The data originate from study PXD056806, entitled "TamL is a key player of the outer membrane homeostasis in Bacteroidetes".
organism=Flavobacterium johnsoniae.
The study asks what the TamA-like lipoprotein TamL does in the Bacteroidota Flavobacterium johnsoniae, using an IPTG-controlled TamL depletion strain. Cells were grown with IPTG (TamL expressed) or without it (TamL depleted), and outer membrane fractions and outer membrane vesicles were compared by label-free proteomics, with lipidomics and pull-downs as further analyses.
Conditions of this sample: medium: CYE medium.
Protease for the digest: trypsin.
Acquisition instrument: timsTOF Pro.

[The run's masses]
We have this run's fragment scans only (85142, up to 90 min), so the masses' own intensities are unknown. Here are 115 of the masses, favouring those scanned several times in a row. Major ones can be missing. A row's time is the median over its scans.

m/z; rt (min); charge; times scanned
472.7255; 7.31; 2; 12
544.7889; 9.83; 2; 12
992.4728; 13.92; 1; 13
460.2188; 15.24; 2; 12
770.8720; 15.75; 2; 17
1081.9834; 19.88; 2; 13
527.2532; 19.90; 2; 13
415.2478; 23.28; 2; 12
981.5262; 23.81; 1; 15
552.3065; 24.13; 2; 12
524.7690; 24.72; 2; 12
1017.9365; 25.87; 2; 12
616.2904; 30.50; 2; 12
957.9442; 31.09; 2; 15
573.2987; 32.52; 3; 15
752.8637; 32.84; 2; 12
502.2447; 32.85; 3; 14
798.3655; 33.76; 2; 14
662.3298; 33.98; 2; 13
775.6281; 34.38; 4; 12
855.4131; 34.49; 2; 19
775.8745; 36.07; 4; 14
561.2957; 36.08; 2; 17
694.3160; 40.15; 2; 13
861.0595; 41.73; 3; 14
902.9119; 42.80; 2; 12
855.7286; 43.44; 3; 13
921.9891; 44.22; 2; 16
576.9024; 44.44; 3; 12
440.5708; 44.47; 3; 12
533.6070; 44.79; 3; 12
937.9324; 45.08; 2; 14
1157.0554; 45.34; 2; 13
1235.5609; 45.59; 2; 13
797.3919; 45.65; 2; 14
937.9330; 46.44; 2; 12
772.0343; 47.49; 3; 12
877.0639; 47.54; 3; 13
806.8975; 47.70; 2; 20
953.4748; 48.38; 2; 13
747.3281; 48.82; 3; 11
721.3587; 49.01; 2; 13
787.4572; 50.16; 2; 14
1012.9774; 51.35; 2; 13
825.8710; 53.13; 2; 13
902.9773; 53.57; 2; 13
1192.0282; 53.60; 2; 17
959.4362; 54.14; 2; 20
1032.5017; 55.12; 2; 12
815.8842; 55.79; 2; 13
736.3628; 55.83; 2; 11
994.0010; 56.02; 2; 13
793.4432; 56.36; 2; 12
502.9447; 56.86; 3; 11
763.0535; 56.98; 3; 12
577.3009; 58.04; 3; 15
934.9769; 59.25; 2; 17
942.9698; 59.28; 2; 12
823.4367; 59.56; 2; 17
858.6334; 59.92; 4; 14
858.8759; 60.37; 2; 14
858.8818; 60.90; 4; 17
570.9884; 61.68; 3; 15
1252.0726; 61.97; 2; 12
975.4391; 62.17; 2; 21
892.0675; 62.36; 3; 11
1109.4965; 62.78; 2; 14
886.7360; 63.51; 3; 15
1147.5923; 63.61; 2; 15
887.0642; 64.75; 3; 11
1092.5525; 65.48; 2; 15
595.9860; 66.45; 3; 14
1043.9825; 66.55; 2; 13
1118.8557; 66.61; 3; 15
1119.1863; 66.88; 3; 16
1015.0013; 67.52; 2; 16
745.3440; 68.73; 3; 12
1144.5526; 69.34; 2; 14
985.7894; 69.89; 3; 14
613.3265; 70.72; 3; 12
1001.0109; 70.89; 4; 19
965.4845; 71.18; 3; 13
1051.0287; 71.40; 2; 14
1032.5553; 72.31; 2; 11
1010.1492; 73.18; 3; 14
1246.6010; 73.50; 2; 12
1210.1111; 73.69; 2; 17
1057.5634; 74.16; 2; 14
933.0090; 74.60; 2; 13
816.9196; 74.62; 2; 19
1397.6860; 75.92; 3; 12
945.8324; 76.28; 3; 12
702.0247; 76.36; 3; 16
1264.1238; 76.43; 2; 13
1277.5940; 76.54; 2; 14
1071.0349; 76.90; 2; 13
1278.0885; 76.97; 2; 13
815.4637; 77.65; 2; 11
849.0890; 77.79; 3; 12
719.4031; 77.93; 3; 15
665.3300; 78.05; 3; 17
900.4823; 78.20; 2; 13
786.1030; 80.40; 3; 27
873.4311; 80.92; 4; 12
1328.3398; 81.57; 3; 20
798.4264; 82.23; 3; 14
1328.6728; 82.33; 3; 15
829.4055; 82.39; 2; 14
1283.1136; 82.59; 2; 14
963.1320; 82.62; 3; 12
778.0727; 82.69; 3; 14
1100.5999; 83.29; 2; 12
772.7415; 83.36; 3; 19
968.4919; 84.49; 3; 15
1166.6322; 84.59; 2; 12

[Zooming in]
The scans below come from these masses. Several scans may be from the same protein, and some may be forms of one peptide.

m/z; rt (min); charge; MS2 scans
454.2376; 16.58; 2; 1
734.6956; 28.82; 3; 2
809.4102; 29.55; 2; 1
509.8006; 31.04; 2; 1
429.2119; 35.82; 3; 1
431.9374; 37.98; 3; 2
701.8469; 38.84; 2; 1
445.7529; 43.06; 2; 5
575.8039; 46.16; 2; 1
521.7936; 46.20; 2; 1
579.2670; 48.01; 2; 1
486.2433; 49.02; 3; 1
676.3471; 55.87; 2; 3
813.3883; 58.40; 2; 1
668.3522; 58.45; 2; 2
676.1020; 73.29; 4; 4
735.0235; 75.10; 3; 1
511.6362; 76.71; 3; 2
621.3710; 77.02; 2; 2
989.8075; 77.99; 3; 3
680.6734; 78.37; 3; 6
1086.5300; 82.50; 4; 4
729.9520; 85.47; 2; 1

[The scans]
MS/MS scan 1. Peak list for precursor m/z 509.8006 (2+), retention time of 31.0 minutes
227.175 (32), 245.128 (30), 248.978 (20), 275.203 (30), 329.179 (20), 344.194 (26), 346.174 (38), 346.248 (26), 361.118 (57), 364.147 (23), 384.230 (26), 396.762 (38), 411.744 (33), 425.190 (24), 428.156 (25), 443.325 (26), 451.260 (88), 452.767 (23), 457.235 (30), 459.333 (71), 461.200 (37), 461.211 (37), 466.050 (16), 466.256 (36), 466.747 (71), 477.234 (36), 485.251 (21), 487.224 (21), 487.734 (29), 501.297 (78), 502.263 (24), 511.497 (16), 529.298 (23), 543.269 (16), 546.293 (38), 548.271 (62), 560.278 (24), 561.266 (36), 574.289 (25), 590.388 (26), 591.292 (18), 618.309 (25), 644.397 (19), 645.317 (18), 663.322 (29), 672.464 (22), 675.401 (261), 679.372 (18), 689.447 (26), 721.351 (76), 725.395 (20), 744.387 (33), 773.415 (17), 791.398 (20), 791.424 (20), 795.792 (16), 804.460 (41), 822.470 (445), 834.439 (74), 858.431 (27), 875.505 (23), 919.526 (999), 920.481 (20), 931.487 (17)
Annotation:
m/z 275.203: y2
m/z 346.248: y3
m/z 459.333: y4
m/z 675.401: y6
m/z 822.470: y7
m/z 411.744: y7++
m/z 919.526: y8
m/z 344.194: b3
m/z 560.278: b5
m/z 744.387: b7
m/z 804.460: y7-H2O
m/z 451.260: y8-H2O++
m/z 501.297: precursor-NH3++
m/z 245.128: internal PF
m/z 346.174: internal PFT
m/z 461.200: internal PFTD
m/z 477.234: internal FTDI
m/z 574.289: internal PFTDI
ID: VPFTDIAKK
Match confidence: 99%
Protein: Transcriptional regulator (BKM63_18305, A0A1B2U4Y1)

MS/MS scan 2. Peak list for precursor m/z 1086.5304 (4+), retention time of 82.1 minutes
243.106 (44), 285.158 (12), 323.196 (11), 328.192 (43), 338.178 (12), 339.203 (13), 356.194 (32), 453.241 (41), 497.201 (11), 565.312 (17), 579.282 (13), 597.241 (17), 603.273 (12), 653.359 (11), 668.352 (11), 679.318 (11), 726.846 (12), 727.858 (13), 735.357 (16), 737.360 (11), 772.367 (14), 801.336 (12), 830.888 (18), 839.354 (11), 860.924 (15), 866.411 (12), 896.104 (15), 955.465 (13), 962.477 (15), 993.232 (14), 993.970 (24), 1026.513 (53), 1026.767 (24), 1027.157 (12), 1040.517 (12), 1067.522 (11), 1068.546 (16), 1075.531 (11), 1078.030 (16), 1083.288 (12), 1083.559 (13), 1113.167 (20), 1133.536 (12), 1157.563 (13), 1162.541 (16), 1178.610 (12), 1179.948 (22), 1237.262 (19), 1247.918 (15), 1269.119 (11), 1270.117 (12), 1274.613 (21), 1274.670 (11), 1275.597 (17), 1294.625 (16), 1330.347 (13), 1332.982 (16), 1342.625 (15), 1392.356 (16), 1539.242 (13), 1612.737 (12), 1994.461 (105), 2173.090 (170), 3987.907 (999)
Annotation: nothing assigned
ID: no confident match

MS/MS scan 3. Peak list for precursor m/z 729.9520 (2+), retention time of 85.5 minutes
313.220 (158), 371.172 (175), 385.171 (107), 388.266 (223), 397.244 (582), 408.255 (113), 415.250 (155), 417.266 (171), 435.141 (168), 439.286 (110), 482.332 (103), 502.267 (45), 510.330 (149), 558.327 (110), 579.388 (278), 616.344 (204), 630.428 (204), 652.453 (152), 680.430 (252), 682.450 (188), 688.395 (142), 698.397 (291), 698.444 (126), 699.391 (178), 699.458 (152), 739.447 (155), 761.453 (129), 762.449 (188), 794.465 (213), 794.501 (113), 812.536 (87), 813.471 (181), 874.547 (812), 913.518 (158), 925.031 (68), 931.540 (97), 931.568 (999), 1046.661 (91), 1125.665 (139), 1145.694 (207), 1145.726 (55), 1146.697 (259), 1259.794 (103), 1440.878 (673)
Annotation:
m/z 630.428: y6
m/z 761.453: y7
m/z 874.547: y8
m/z 931.568: y9
m/z 1145.694: y11
m/z 415.250: b4
m/z 698.444: b7
m/z 397.244: b4-H2O
m/z 510.330: b5-H2O
m/z 680.430: b7-H2O
m/z 1146.697: y11 iso1
ID: SIITLGLMSILIGK
Match confidence: 90%
Protein: Phosphate acetyltransferase (SAMN05444388_10446, A0A1M5M4L0)

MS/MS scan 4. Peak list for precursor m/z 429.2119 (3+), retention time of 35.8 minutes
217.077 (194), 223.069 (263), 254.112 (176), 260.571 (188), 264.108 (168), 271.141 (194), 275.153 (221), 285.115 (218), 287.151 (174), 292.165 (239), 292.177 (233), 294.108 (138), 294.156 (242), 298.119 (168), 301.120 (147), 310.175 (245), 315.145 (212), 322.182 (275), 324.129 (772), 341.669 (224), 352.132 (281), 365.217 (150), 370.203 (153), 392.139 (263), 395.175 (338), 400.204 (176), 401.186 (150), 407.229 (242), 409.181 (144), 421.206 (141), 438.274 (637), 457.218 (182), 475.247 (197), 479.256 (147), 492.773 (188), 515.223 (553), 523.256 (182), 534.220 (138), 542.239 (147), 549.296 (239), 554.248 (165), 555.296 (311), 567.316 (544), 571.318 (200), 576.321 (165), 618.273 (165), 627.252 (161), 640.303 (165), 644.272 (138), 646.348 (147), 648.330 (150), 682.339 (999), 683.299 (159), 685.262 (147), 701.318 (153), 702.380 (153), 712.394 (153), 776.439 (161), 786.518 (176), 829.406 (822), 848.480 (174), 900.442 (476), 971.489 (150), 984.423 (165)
Annotation:
m/z 438.274: y3
m/z 567.316: y4
m/z 682.339: y5
m/z 341.669: y5++
m/z 829.406: y6
m/z 900.442: y7
m/z 971.489: y8
m/z 315.145: b2
m/z 457.218: b4
m/z 549.296: y4-H2O
m/z 275.153: y4-H2O++
m/z 298.119: b2-NH3
m/z 287.151: a2
m/z 271.141: internal QAA
m/z 421.206: internal EYK
ID: WQAAFDEYKK
Match confidence: 98%
Protein: Heme A synthase (ctaA, A5FA69)

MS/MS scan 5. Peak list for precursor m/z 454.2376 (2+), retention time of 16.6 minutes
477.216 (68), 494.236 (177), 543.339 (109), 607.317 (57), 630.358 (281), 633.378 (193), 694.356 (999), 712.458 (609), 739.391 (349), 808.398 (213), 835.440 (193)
Annotation:
m/z 494.236: y4
m/z 607.317: y5
m/z 694.356: y6
m/z 477.216: y4-NH3
m/z 630.358: y6-CH4SO
ID: NVSITM[Oxidation]AR
Match confidence: 90%
Protein: Phosphate acetyltransferase (SAMN05444388_10446, A0A1M5M4L0)

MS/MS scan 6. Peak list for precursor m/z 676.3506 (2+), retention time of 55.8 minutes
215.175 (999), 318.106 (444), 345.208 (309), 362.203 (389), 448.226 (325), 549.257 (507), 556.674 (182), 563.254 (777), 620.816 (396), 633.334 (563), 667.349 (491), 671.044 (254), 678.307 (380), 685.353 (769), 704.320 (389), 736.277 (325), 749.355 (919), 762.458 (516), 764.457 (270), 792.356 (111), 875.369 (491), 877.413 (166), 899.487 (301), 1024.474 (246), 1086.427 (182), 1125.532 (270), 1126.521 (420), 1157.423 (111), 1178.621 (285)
Annotation:
m/z 345.208: y3
m/z 678.307: y6
m/z 749.355: y7
m/z 877.413: y8
m/z 1024.474: y9
m/z 1125.532: y10
m/z 685.353: y7-CH4SO
m/z 667.349: precursor-H2O++
ID: LITFQAEGM[Oxidation]TPK
Match confidence: 99%
Protein: Phosphate acetyltransferase (SAMN05444388_10446, A0A1M5M4L0)

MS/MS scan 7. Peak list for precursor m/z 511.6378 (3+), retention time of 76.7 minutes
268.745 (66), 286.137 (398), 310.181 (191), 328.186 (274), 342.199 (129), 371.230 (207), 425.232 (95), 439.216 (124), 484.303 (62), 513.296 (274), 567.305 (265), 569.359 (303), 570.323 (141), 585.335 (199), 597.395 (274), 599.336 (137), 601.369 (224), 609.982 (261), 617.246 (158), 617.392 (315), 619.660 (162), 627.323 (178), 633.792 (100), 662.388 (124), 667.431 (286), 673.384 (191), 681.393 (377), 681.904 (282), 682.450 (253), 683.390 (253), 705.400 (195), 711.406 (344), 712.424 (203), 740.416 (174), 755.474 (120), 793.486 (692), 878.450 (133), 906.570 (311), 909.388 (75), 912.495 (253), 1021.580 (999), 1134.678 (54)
Annotation:
m/z 310.181: y2
m/z 567.305: y4
m/z 793.486: y6
m/z 906.570: y7
m/z 1021.580: y8
m/z 1134.678: y9
m/z 681.904: y11++
m/z 627.323: b6
m/z 740.416: b7
m/z 662.388: y5-H2O
m/z 673.384: y11-NH3++
m/z 599.336: a6
m/z 712.424: a7
m/z 328.186: internal VLD
m/z 371.230: internal IEK
ID: IGEVLDLIIEKYK
Match confidence: 99%
Protein: Phosphate acetyltransferase (SAMN05444388_10446, A0A1M5M4L0)

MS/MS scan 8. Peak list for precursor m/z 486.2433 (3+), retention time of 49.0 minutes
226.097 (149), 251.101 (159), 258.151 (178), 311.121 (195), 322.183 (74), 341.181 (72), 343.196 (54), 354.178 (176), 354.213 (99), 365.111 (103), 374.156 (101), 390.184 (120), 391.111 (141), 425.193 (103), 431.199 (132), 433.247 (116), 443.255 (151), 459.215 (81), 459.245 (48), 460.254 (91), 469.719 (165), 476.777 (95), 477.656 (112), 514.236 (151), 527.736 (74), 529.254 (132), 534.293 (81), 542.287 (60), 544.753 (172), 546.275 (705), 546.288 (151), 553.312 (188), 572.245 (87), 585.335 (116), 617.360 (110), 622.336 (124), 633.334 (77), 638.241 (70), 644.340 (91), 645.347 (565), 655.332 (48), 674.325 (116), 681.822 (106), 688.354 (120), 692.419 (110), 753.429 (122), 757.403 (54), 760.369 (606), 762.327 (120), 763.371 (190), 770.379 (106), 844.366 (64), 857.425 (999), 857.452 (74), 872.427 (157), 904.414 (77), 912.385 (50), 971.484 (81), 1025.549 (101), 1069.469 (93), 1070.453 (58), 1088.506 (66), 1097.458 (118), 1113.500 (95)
Annotation:
m/z 322.183: y2
m/z 459.245: y3
m/z 546.275: y4
m/z 645.347: y5
m/z 760.369: y6
m/z 857.425: y7
m/z 971.484: y8
m/z 529.254: y4-NH3
m/z 1069.469: y9-NH3
ID: SGLIDNPDVSHFR
Match confidence: 99%
Protein: Heme A synthase (ctaA, A5FA69)

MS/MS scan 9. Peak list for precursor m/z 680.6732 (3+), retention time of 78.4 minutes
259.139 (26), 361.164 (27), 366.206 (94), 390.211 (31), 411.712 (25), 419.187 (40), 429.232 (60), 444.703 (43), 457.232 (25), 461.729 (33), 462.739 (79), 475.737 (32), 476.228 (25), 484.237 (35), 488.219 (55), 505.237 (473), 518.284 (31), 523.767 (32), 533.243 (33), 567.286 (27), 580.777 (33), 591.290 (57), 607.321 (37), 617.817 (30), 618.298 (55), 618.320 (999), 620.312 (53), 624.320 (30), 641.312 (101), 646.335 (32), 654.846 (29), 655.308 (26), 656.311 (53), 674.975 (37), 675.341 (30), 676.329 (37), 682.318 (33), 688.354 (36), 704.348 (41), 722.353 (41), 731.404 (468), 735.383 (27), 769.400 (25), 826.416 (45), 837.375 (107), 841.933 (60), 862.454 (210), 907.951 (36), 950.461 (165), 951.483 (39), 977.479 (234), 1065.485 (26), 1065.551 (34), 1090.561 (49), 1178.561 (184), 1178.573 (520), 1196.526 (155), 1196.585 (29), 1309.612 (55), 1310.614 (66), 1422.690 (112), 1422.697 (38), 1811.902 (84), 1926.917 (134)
Annotation:
m/z 390.211: y3
m/z 505.237: y4
m/z 618.320: y5
m/z 731.404: y6
m/z 366.206: y6++
m/z 862.454: y7
m/z 977.479: y8
m/z 1090.561: y9
m/z 841.933: y14++
m/z 1811.902: y15
m/z 1926.917: y16
m/z 457.232: b4
m/z 837.375: b7
m/z 419.187: b7++
m/z 950.461: b8
m/z 475.737: b8++
m/z 1178.573: b10
m/z 1309.612: b11
m/z 655.308: b11++
m/z 1422.697: b12
m/z 259.139: y2-NH3
m/z 523.767: b9-NH3++
m/z 580.777: b10-H2O++
m/z 1310.614: b11 iso1
ID: LDEVDHQILDMLIDNTR
Match confidence: 99%
Protein: Transcriptional regulator (BKM63_18305, A0A1B2U4Y1)

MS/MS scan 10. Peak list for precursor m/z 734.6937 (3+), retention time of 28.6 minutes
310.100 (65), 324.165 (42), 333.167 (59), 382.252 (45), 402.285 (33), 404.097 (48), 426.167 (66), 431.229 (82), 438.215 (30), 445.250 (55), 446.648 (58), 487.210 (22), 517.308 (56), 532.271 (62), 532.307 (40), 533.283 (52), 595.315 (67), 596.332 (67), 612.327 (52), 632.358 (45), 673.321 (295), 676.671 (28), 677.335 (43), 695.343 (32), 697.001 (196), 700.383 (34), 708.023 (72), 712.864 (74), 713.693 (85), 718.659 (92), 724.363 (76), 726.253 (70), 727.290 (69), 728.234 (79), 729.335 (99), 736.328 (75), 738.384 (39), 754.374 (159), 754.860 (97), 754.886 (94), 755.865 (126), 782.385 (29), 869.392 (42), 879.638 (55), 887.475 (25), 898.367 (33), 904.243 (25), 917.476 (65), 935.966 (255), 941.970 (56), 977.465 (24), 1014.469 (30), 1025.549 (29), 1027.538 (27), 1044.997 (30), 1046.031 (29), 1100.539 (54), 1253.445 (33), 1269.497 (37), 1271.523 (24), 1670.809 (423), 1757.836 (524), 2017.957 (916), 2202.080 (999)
Annotation:
m/z 402.285: y3
m/z 517.308: y4
m/z 917.476: y8
m/z 595.315: y11++
m/z 754.374: y15++
m/z 1670.809: y16
m/z 1757.836: y17
m/z 935.966: y18++
m/z 2017.957: y19
m/z 673.321: y19+++
m/z 1044.997: y20++
m/z 697.001: y20+++
m/z 445.250: b4
m/z 532.271: b5
m/z 695.343: b6
m/z 782.385: b7
m/z 729.335: b15++
m/z 1014.469: b20++
m/z 1027.538: y9-H2O
m/z 677.335: b6-H2O
m/z 2202.080: precursor
ID: IAM[Oxidation]LSYSSGSSGKGDEVDKVR
Match confidence: 99%
Protein: Phosphate acetyltransferase (SAMN05444388_10446, A0A1M5M4L0)

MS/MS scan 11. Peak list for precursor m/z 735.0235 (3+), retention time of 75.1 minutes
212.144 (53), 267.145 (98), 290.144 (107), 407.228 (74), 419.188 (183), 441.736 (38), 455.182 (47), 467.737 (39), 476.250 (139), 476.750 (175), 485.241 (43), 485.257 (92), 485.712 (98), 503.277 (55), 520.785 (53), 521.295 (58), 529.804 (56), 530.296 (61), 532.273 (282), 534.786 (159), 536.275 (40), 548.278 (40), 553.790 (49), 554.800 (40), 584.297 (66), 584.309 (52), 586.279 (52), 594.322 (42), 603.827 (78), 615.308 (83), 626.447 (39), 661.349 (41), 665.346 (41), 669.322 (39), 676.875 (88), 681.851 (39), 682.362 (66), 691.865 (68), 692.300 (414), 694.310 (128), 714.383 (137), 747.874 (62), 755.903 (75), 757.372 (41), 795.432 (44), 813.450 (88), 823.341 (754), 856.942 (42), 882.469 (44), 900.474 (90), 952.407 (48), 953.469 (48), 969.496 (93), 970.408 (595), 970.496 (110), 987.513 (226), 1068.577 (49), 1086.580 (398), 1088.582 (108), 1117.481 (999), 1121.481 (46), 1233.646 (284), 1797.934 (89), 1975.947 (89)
Annotation:
m/z 290.144: y2
m/z 419.188: y3
m/z 532.273: y4
m/z 692.300: y5
m/z 823.341: y6
m/z 970.408: y7
m/z 485.712: y7++
m/z 1117.481: y8
m/z 615.308: b6
m/z 714.383: b7
m/z 813.450: b8
m/z 407.228: b8++
m/z 900.474: b9
m/z 987.513: b10
m/z 1086.580: b11
m/z 1233.646: b12
m/z 952.407: y7-H2O
m/z 212.144: b2-H2O
m/z 795.432: b8-H2O
m/z 882.469: b9-H2O
m/z 441.736: b9-H2O++
m/z 969.496: b10-H2O
m/z 970.496: b10-NH3
m/z 485.257: b10-H2O++
m/z 1068.577: b11-H2O
m/z 534.786: b11-H2O++
m/z 681.851: b13-H2O++
m/z 747.874: b14-NH3++
ID: TKPNSSVVSSVFFMC[Carbamidomethyl]LEDR
Match confidence: 99%
Protein: Phosphate acetyltransferase (SAMN05444388_10446, A0A1M5M4L0)

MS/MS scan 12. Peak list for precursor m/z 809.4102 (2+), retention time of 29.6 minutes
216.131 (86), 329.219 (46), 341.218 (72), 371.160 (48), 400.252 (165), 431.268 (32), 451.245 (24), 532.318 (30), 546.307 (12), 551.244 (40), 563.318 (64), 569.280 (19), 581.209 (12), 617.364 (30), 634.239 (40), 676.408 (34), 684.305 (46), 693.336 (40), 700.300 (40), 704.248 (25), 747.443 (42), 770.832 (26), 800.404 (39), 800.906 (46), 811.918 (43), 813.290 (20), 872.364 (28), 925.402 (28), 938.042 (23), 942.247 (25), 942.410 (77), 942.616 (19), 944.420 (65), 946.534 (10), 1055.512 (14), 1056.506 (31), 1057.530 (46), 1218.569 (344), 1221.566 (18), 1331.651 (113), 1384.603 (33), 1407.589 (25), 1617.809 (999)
Annotation:
m/z 942.410: y9
m/z 1055.512: y10
m/z 1218.569: y11
m/z 1331.651: y12
m/z 216.131: b2
m/z 400.252: b4
m/z 563.318: b5
m/z 676.408: b6
m/z 747.443: b7
m/z 551.244: y5-NH3
m/z 925.402: y9-NH3
m/z 693.336: y13-NH3++
m/z 800.404: precursor-H2O++
m/z 800.906: precursor-NH3++
m/z 1617.809: precursor
ID: SKAIYIATSDYNSGK
Match confidence: 90%
Protein: Phosphate acetyltransferase (SAMN05444388_10446, A0A1M5M4L0)

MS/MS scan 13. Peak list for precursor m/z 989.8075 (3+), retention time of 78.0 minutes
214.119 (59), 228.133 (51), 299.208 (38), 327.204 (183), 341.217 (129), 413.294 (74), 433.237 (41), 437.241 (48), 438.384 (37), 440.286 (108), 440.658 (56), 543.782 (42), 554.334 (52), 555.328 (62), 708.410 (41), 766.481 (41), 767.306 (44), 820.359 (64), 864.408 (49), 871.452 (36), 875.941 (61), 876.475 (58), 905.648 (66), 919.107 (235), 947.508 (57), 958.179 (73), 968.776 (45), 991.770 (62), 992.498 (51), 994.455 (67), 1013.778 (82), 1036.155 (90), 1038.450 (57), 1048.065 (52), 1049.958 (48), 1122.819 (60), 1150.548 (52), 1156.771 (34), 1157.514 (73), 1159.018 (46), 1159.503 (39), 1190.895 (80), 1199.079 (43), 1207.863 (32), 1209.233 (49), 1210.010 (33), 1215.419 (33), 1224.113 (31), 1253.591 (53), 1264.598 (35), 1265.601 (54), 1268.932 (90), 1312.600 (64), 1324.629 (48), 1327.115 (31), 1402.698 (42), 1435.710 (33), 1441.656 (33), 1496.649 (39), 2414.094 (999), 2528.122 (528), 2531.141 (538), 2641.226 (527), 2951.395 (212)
Annotation:
m/z 708.410: y5
m/z 871.452: y6
m/z 543.782: y8++
m/z 1435.710: y11
m/z 864.408: y13++
m/z 994.455: y15++
m/z 1159.018: y18++
m/z 2414.094: y19
m/z 2528.122: y20
m/z 2641.226: y21
m/z 214.119: b2
m/z 327.204: b3
m/z 440.286: b4
m/z 554.334: b5
m/z 1312.600: y21-NH3++
m/z 876.475: b8-NH3
m/z 299.208: a3
m/z 228.133: internal NI
m/z 341.217: internal NII
ID: VNIINPIESEMYEDYANTYYELRK
Match confidence: 90%
Protein: Phosphate acetyltransferase (SAMN05444388_10446, A0A1M5M4L0)

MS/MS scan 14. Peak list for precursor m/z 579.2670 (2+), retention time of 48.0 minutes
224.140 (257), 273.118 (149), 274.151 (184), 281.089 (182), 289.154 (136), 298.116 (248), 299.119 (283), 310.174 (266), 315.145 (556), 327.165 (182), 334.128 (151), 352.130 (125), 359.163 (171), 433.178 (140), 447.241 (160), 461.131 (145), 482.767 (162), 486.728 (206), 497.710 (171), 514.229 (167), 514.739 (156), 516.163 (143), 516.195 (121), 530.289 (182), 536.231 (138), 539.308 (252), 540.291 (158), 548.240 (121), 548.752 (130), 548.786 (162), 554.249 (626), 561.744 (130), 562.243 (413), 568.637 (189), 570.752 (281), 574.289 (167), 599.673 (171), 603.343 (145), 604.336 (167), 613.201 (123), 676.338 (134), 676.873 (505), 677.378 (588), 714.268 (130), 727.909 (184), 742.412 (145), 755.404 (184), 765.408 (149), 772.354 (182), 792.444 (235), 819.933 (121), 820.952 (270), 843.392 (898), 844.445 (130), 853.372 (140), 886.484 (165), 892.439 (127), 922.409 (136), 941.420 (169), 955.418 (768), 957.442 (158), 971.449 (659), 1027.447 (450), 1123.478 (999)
Relative to scan 4, the neutral mass is about 128.09 Da lighter. Recurring here: that scan's b2. Moved by the same mass: scan 4's y3 to 310.174 (y2 here), y5 to 554.249 (y4 here), y7 to 772.354 (y6 here), y8 to 843.392 (y7 here).
Annotation:
m/z 310.174: y2
m/z 554.249: y4
m/z 772.354: y6
m/z 843.392: y7
m/z 971.449: y8
m/z 315.145: b2
m/z 536.231: y4-H2O
m/z 298.116: b2-NH3
m/z 570.752: precursor-NH3++
ID: WQAAFDEYK
Match confidence: 99%
Protein: Heme A synthase (ctaA, A5FA69)

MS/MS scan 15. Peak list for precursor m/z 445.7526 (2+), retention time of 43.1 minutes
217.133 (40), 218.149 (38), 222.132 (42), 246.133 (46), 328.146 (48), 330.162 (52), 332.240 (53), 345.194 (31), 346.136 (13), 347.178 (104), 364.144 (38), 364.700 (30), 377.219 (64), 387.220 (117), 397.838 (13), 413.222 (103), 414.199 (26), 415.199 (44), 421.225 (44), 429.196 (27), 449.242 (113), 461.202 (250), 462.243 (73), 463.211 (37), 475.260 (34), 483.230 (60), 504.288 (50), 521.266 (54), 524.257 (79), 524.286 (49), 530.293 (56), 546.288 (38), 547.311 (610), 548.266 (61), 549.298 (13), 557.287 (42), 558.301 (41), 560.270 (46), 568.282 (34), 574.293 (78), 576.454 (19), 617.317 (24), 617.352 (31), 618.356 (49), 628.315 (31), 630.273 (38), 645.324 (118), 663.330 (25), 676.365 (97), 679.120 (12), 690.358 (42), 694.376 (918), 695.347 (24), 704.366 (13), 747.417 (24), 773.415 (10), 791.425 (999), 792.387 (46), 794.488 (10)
Relative to scan 1, the neutral mass is about 128.10 Da lighter. The peaks in common include that scan's b5. Shifted by that mass: scan 1's y3 to 218.149 (y2 here), y6 to 547.311 (y5 here), y7 to 694.376 (y6 here), y8 to 791.425 (y7 here).
Annotation:
m/z 218.149: y2
m/z 547.311: y5
m/z 694.376: y6
m/z 791.425: y7
m/z 560.270: b5
m/z 676.365: y6-H2O
m/z 773.415: y7-H2O
m/z 330.162: internal TDI
m/z 461.202: internal PFTD
m/z 645.324: internal PFTDIA
ID: VPFTDIAK
Match confidence: 99%
Protein: Transcriptional regulator (BKM63_18305, A0A1B2U4Y1)

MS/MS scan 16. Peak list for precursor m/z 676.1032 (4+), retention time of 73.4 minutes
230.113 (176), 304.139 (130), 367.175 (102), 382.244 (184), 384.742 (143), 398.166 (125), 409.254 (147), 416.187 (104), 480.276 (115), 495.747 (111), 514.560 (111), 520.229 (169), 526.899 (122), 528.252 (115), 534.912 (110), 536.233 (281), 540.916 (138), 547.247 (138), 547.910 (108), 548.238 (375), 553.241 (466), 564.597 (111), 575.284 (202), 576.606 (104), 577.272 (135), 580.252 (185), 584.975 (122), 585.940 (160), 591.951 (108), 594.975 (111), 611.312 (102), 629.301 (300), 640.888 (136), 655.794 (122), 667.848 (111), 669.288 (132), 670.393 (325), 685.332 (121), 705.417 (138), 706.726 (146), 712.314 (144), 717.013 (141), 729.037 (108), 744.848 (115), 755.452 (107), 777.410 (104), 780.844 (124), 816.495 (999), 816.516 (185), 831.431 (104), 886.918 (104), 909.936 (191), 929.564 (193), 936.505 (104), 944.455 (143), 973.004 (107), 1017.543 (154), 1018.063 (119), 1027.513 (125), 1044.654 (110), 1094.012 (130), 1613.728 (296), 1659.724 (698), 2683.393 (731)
Annotation:
m/z 816.495: y7
m/z 929.564: y8
m/z 640.888: y11++
m/z 755.452: y13++
m/z 1017.543: y19++
m/z 520.229: b16+++
m/z 1659.724: b17
m/z 886.918: b18++
m/z 629.301: b19+++
m/z 1027.513: b21++
m/z 685.332: b21+++
m/z 670.393: internal PALQFI
ID: GHADGMVSGAAHTTQHTILPALQFIK
Match confidence: 90%
Protein: Phosphate acetyltransferase (SAMN05444388_10446, A0A1M5M4L0)

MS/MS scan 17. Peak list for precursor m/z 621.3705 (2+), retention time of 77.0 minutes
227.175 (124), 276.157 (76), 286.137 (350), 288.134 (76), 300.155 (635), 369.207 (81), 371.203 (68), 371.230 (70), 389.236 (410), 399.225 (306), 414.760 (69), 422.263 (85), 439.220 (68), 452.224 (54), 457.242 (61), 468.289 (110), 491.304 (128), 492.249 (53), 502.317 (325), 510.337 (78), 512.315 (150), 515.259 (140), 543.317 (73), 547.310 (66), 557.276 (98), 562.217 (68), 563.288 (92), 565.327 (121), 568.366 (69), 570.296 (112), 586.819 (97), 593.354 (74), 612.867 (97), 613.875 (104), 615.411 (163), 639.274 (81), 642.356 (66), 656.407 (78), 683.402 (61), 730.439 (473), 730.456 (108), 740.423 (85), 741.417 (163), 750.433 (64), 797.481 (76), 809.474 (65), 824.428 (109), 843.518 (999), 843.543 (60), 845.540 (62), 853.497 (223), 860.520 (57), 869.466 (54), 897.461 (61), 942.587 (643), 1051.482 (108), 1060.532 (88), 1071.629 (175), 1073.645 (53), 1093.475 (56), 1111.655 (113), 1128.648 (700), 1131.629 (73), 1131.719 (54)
Compared with scan 7, the neutral mass is about 291.17 Da lighter. Recurring here: scan 7's b7. Moved by the same mass: scan 7's y6 to 502.317 (y4 here), y7 to 615.411 (y5 here), y9 to 843.518 (y7 here).
Annotation:
m/z 276.157: y2
m/z 389.236: y3
m/z 502.317: y4
m/z 615.411: y5
m/z 730.439: y6
m/z 843.518: y7
m/z 422.263: y7++
m/z 942.587: y8
m/z 1071.629: y9
m/z 1128.648: y10
m/z 300.155: b3
m/z 399.225: b4
m/z 512.315: b5
m/z 740.423: b7
m/z 853.497: b8
m/z 371.230: y3-H2O
m/z 612.867: precursor-NH3++
m/z 227.175: internal LI
m/z 286.137: internal GEV
ID: IGEVLDLIIEK
Match confidence: 99%
Protein: Phosphate acetyltransferase (SAMN05444388_10446, A0A1M5M4L0)

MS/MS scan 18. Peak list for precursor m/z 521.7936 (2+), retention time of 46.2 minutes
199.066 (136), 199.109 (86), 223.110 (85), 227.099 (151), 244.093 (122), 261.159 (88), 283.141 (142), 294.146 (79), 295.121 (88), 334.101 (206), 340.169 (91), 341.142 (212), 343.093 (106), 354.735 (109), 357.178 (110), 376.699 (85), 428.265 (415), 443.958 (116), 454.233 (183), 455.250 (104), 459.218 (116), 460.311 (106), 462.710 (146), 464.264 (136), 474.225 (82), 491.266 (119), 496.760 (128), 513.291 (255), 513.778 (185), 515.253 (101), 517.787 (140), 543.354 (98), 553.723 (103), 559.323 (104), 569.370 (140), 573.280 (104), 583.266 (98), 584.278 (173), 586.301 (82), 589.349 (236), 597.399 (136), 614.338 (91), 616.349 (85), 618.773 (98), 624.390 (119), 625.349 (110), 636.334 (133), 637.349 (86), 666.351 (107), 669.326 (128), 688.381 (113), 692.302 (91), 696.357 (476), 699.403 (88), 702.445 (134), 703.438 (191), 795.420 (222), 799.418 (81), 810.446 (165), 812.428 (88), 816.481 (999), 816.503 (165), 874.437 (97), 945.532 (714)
Annotation:
m/z 460.311: y4
m/z 589.349: y5
m/z 702.445: y6
m/z 816.481: y7
m/z 945.532: y8
m/z 227.099: b2
m/z 341.142: b3
m/z 454.233: b4
m/z 583.266: b5
m/z 696.357: b6
m/z 795.420: b7
m/z 464.264: y8-H2O++
m/z 199.109: a2
m/z 357.178: internal ENI
ID: PENIELVTK
Match confidence: 99%
Protein: Phosphate acetyltransferase (SAMN05444388_10446, A0A1M5M4L0)

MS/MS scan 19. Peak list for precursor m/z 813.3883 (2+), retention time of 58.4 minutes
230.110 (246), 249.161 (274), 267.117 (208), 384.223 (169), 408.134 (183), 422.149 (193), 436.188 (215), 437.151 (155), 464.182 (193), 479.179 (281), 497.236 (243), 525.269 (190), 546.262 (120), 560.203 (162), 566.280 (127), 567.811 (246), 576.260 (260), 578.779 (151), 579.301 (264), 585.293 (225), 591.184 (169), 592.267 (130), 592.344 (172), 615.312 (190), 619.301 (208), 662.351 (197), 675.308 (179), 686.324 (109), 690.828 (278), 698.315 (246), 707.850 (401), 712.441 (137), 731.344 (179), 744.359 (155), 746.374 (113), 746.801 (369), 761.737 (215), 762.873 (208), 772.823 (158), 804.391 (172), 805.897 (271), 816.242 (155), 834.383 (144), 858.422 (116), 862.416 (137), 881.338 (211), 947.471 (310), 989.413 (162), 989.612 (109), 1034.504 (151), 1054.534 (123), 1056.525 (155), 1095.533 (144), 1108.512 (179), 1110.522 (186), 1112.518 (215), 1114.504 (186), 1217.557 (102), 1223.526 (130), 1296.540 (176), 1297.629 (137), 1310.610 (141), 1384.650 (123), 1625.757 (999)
Annotation:
m/z 834.383: y7
m/z 947.471: y8
m/z 1034.504: y9
m/z 479.179: b4
m/z 592.267: b5
m/z 804.391: precursor-H2O++
m/z 1625.757: precursor
ID: TETM[Oxidation]ISLEESINDK
Match confidence: 90%
Protein: Transcriptional regulator (BKM63_18305, A0A1B2U4Y1)

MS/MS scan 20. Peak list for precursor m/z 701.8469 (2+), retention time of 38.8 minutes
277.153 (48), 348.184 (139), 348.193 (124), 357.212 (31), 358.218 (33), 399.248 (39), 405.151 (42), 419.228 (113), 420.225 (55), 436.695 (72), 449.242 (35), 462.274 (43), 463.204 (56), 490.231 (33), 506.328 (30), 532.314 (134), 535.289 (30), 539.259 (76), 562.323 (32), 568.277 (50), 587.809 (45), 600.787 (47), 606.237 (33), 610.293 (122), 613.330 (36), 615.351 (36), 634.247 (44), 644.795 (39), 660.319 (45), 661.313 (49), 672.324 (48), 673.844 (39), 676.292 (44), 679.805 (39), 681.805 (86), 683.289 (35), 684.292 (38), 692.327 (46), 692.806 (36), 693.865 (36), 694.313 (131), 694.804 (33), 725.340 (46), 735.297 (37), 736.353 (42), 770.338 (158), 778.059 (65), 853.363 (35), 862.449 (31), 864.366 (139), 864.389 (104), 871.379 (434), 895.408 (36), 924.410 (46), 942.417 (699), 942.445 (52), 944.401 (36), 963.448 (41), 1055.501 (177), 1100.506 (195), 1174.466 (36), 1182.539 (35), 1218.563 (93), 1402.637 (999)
Against scan 12, this peptide measures about 215.13 Da lighter. Recurring here: that scan's y9, y10 and y11. Shifted by that mass: scan 12's b5 to 348.193 (b3 here), b7 to 532.314 (b5 here).
Annotation:
m/z 568.277: y5
m/z 770.338: y7
m/z 871.379: y8
m/z 942.417: y9
m/z 1055.501: y10
m/z 1218.563: y11
m/z 348.193: b3
m/z 532.314: b5
m/z 853.363: y8-H2O
m/z 924.410: y9-H2O
m/z 463.204: y9-NH3++
m/z 600.787: y11-H2O++
m/z 615.351: b6-H2O
m/z 1182.539: b11-NH3
m/z 449.242: internal YIAT
ID: AIYIATSDYNSGK
Match confidence: 99%
Protein: Phosphate acetyltransferase (SAMN05444388_10446, A0A1M5M4L0)

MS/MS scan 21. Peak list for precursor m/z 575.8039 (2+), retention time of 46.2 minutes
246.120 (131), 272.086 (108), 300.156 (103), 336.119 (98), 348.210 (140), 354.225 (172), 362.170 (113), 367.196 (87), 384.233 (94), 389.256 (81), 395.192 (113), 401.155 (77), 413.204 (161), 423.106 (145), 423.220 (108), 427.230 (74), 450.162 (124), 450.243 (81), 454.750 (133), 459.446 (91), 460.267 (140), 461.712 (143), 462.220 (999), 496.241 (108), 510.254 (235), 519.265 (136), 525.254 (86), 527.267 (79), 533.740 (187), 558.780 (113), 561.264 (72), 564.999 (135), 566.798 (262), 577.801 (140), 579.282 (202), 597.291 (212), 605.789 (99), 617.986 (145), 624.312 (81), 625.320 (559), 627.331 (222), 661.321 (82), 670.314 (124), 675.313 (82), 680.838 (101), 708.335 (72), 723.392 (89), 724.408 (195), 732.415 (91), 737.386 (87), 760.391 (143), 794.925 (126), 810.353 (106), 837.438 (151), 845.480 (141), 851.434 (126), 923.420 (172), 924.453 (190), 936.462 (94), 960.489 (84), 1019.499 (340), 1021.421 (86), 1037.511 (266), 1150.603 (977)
Annotation:
m/z 423.220: y3
m/z 625.320: y5
m/z 1037.511: y9
m/z 519.265: y9++
m/z 413.204: b4
m/z 627.331: b6
m/z 1019.499: y9-H2O
m/z 510.254: y9-H2O++
m/z 395.192: b4-H2O
m/z 566.798: precursor-H2O++
m/z 1150.603: precursor
ID: IET[Dehydrated]SITTFEK
Match confidence: 40%
Other contenders: IETS[Dehydrated]ITTFEK [25%]; IE[Dehydrated]TSITTFEK [25%]
The fragments leave the site open.
Protein: Phosphate acetyltransferase (SAMN05444388_10446, A0A1M5M4L0)

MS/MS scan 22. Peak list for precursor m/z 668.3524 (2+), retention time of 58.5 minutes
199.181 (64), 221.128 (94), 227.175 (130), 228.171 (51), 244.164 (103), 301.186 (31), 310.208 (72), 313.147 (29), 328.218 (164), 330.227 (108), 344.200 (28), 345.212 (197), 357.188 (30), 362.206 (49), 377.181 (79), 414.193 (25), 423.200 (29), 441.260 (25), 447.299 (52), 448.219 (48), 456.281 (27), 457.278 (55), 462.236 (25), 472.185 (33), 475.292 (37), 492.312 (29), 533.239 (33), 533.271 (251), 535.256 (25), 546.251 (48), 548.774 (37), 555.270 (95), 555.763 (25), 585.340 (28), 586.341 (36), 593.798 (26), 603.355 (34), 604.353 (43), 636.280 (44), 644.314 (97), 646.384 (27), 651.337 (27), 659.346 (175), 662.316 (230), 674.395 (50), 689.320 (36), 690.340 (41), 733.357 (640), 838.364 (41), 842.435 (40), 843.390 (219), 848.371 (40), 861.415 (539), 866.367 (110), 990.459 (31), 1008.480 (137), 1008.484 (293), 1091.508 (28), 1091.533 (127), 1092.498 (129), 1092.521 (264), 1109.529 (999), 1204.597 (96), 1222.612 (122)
Relative to scan 6, the neutral mass is about 16.00 Da lighter. Shared peaks include that scan's y3. Shifted by that mass: that scan's y6 to 662.316, y7 to 733.357, y8 to 861.415, y9 to 1008.484, y10 to 1109.529.
Annotation:
m/z 244.164: y2
m/z 345.212: y3
m/z 533.271: y5
m/z 662.316: y6
m/z 733.357: y7
m/z 861.415: y8
m/z 1008.484: y9
m/z 1109.529: y10
m/z 555.270: y10++
m/z 1222.612: y11
m/z 227.175: b2
m/z 328.218: b3
m/z 475.292: b4
m/z 603.355: b5
m/z 674.395: b6
m/z 1092.521: b10
m/z 644.314: y6-H2O
m/z 843.390: y8-H2O
m/z 990.459: y9-H2O
m/z 1091.508: y10-H2O
m/z 1092.498: y10-NH3
m/z 1204.597: y11-H2O
m/z 310.208: b3-H2O
m/z 457.278: b4-H2O
m/z 585.340: b5-H2O
m/z 842.435: b8-H2O
m/z 199.181: a2
m/z 447.299: a4
m/z 659.346: precursor-H2O++
m/z 362.206: internal ITF
m/z 377.181: internal TFQ
m/z 448.219: internal TFQA
ID: LITFQAEGMTPK
Match confidence: 99%
Protein: Phosphate acetyltransferase (SAMN05444388_10446, A0A1M5M4L0)

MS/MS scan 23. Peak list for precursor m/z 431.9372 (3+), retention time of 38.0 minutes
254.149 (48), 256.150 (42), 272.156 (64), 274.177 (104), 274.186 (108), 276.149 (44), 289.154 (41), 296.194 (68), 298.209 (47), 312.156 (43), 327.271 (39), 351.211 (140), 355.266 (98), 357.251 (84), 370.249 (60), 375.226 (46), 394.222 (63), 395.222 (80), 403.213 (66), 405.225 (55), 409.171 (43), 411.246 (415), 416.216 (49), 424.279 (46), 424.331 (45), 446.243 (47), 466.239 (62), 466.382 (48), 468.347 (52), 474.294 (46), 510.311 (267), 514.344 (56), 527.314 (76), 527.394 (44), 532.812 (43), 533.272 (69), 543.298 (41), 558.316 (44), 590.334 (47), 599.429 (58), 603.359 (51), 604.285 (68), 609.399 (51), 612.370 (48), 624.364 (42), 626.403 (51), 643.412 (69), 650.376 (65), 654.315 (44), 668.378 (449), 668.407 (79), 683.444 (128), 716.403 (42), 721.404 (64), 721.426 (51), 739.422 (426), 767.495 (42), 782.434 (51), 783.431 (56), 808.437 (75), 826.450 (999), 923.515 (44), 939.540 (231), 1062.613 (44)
Annotation:
m/z 274.186: y2
m/z 411.246: y3
m/z 510.311: y4
m/z 668.378: y6
m/z 739.422: y7
m/z 826.450: y8
m/z 939.540: y9
m/z 355.266: b3
m/z 468.347: b4
m/z 683.444: b7
m/z 394.222: y3-NH3
m/z 650.376: y6-H2O
m/z 721.404: y7-H2O
m/z 808.437: y8-H2O
m/z 405.225: y8-NH3++
m/z 609.399: b6-NH3
m/z 327.271: a3
ID: KLLISAGTVHVR
Match confidence: 99%
Protein: Transcriptional regulator (BKM63_18305, A0A1B2U4Y1)

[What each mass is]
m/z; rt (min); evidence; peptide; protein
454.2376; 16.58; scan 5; NVSITM[Oxidation]AR; Phosphate acetyltransferase (A0A1M5M4L0)
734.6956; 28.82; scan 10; IAM[Oxidation]LSYSSGSSGKGDEVDKVR; Phosphate acetyltransferase (A0A1M5M4L0)
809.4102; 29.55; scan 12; SKAIYIATSDYNSGK; Phosphate acetyltransferase (A0A1M5M4L0)
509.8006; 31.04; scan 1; VPFTDIAKK; Transcriptional regulator (A0A1B2U4Y1)
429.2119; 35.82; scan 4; WQAAFDEYKK; ctaA
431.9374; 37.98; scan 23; KLLISAGTVHVR; Transcriptional regulator (A0A1B2U4Y1)
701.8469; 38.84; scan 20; AIYIATSDYNSGK; Phosphate acetyltransferase (A0A1M5M4L0)
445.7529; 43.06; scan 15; VPFTDIAK; Transcriptional regulator (A0A1B2U4Y1)
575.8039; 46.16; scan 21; IET[Dehydrated]SITTFEK (site uncertain); Phosphate acetyltransferase (A0A1M5M4L0)
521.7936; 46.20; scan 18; PENIELVTK; Phosphate acetyltransferase (A0A1M5M4L0)
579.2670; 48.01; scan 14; WQAAFDEYK; ctaA
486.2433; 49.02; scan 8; SGLIDNPDVSHFR; ctaA
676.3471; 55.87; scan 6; LITFQAEGM[Oxidation]TPK; Phosphate acetyltransferase (A0A1M5M4L0)
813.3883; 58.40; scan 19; TETM[Oxidation]ISLEESINDK; Transcriptional regulator (A0A1B2U4Y1)
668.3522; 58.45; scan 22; LITFQAEGMTPK; Phosphate acetyltransferase (A0A1M5M4L0)
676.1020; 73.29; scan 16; GHADGMVSGAAHTTQHTILPALQFIK; Phosphate acetyltransferase (A0A1M5M4L0)
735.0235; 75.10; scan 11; TKPNSSVVSSVFFMC[Carbamidomethyl]LEDR; Phosphate acetyltransferase (A0A1M5M4L0)
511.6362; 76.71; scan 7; IGEVLDLIIEKYK; Phosphate acetyltransferase (A0A1M5M4L0)
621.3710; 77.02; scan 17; IGEVLDLIIEK; Phosphate acetyltransferase (A0A1M5M4L0)
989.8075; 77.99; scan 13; VNIINPIESEMYEDYANTYYELRK; Phosphate acetyltransferase (A0A1M5M4L0)
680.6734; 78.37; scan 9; LDEVDHQILDMLIDNTR; Transcriptional regulator (A0A1B2U4Y1)
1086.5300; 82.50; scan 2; unknown; -
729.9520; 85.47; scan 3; SIITLGLMSILIGK; Phosphate acetyltransferase (A0A1M5M4L0)

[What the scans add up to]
- Scans 1, 9, 15, 19 and 23: 5 peptides of Transcriptional regulator (BKM63_18305, A0A1B2U4Y1). These scans cover residues 6-42 and 135-148 of its 159 residues.
- Scans 3, 5, 6, 7, 10, 11, 12, 13, 16, 17, 18, 20, 21 and 22: 13 peptides of Phosphate acetyltransferase (SAMN05444388_10446, A0A1M5M4L0). These scans cover residues 2-30, 86-98, 179-187, 340-349, 360-371, 438-461, 464-471, 488-532 and 570-590 of its 697 residues.
- Scans 4, 8 and 14: 3 peptides of Heme A synthase (ctaA, A5FA69). These scans cover residues 56-65 and 145-157 of its 341 residues.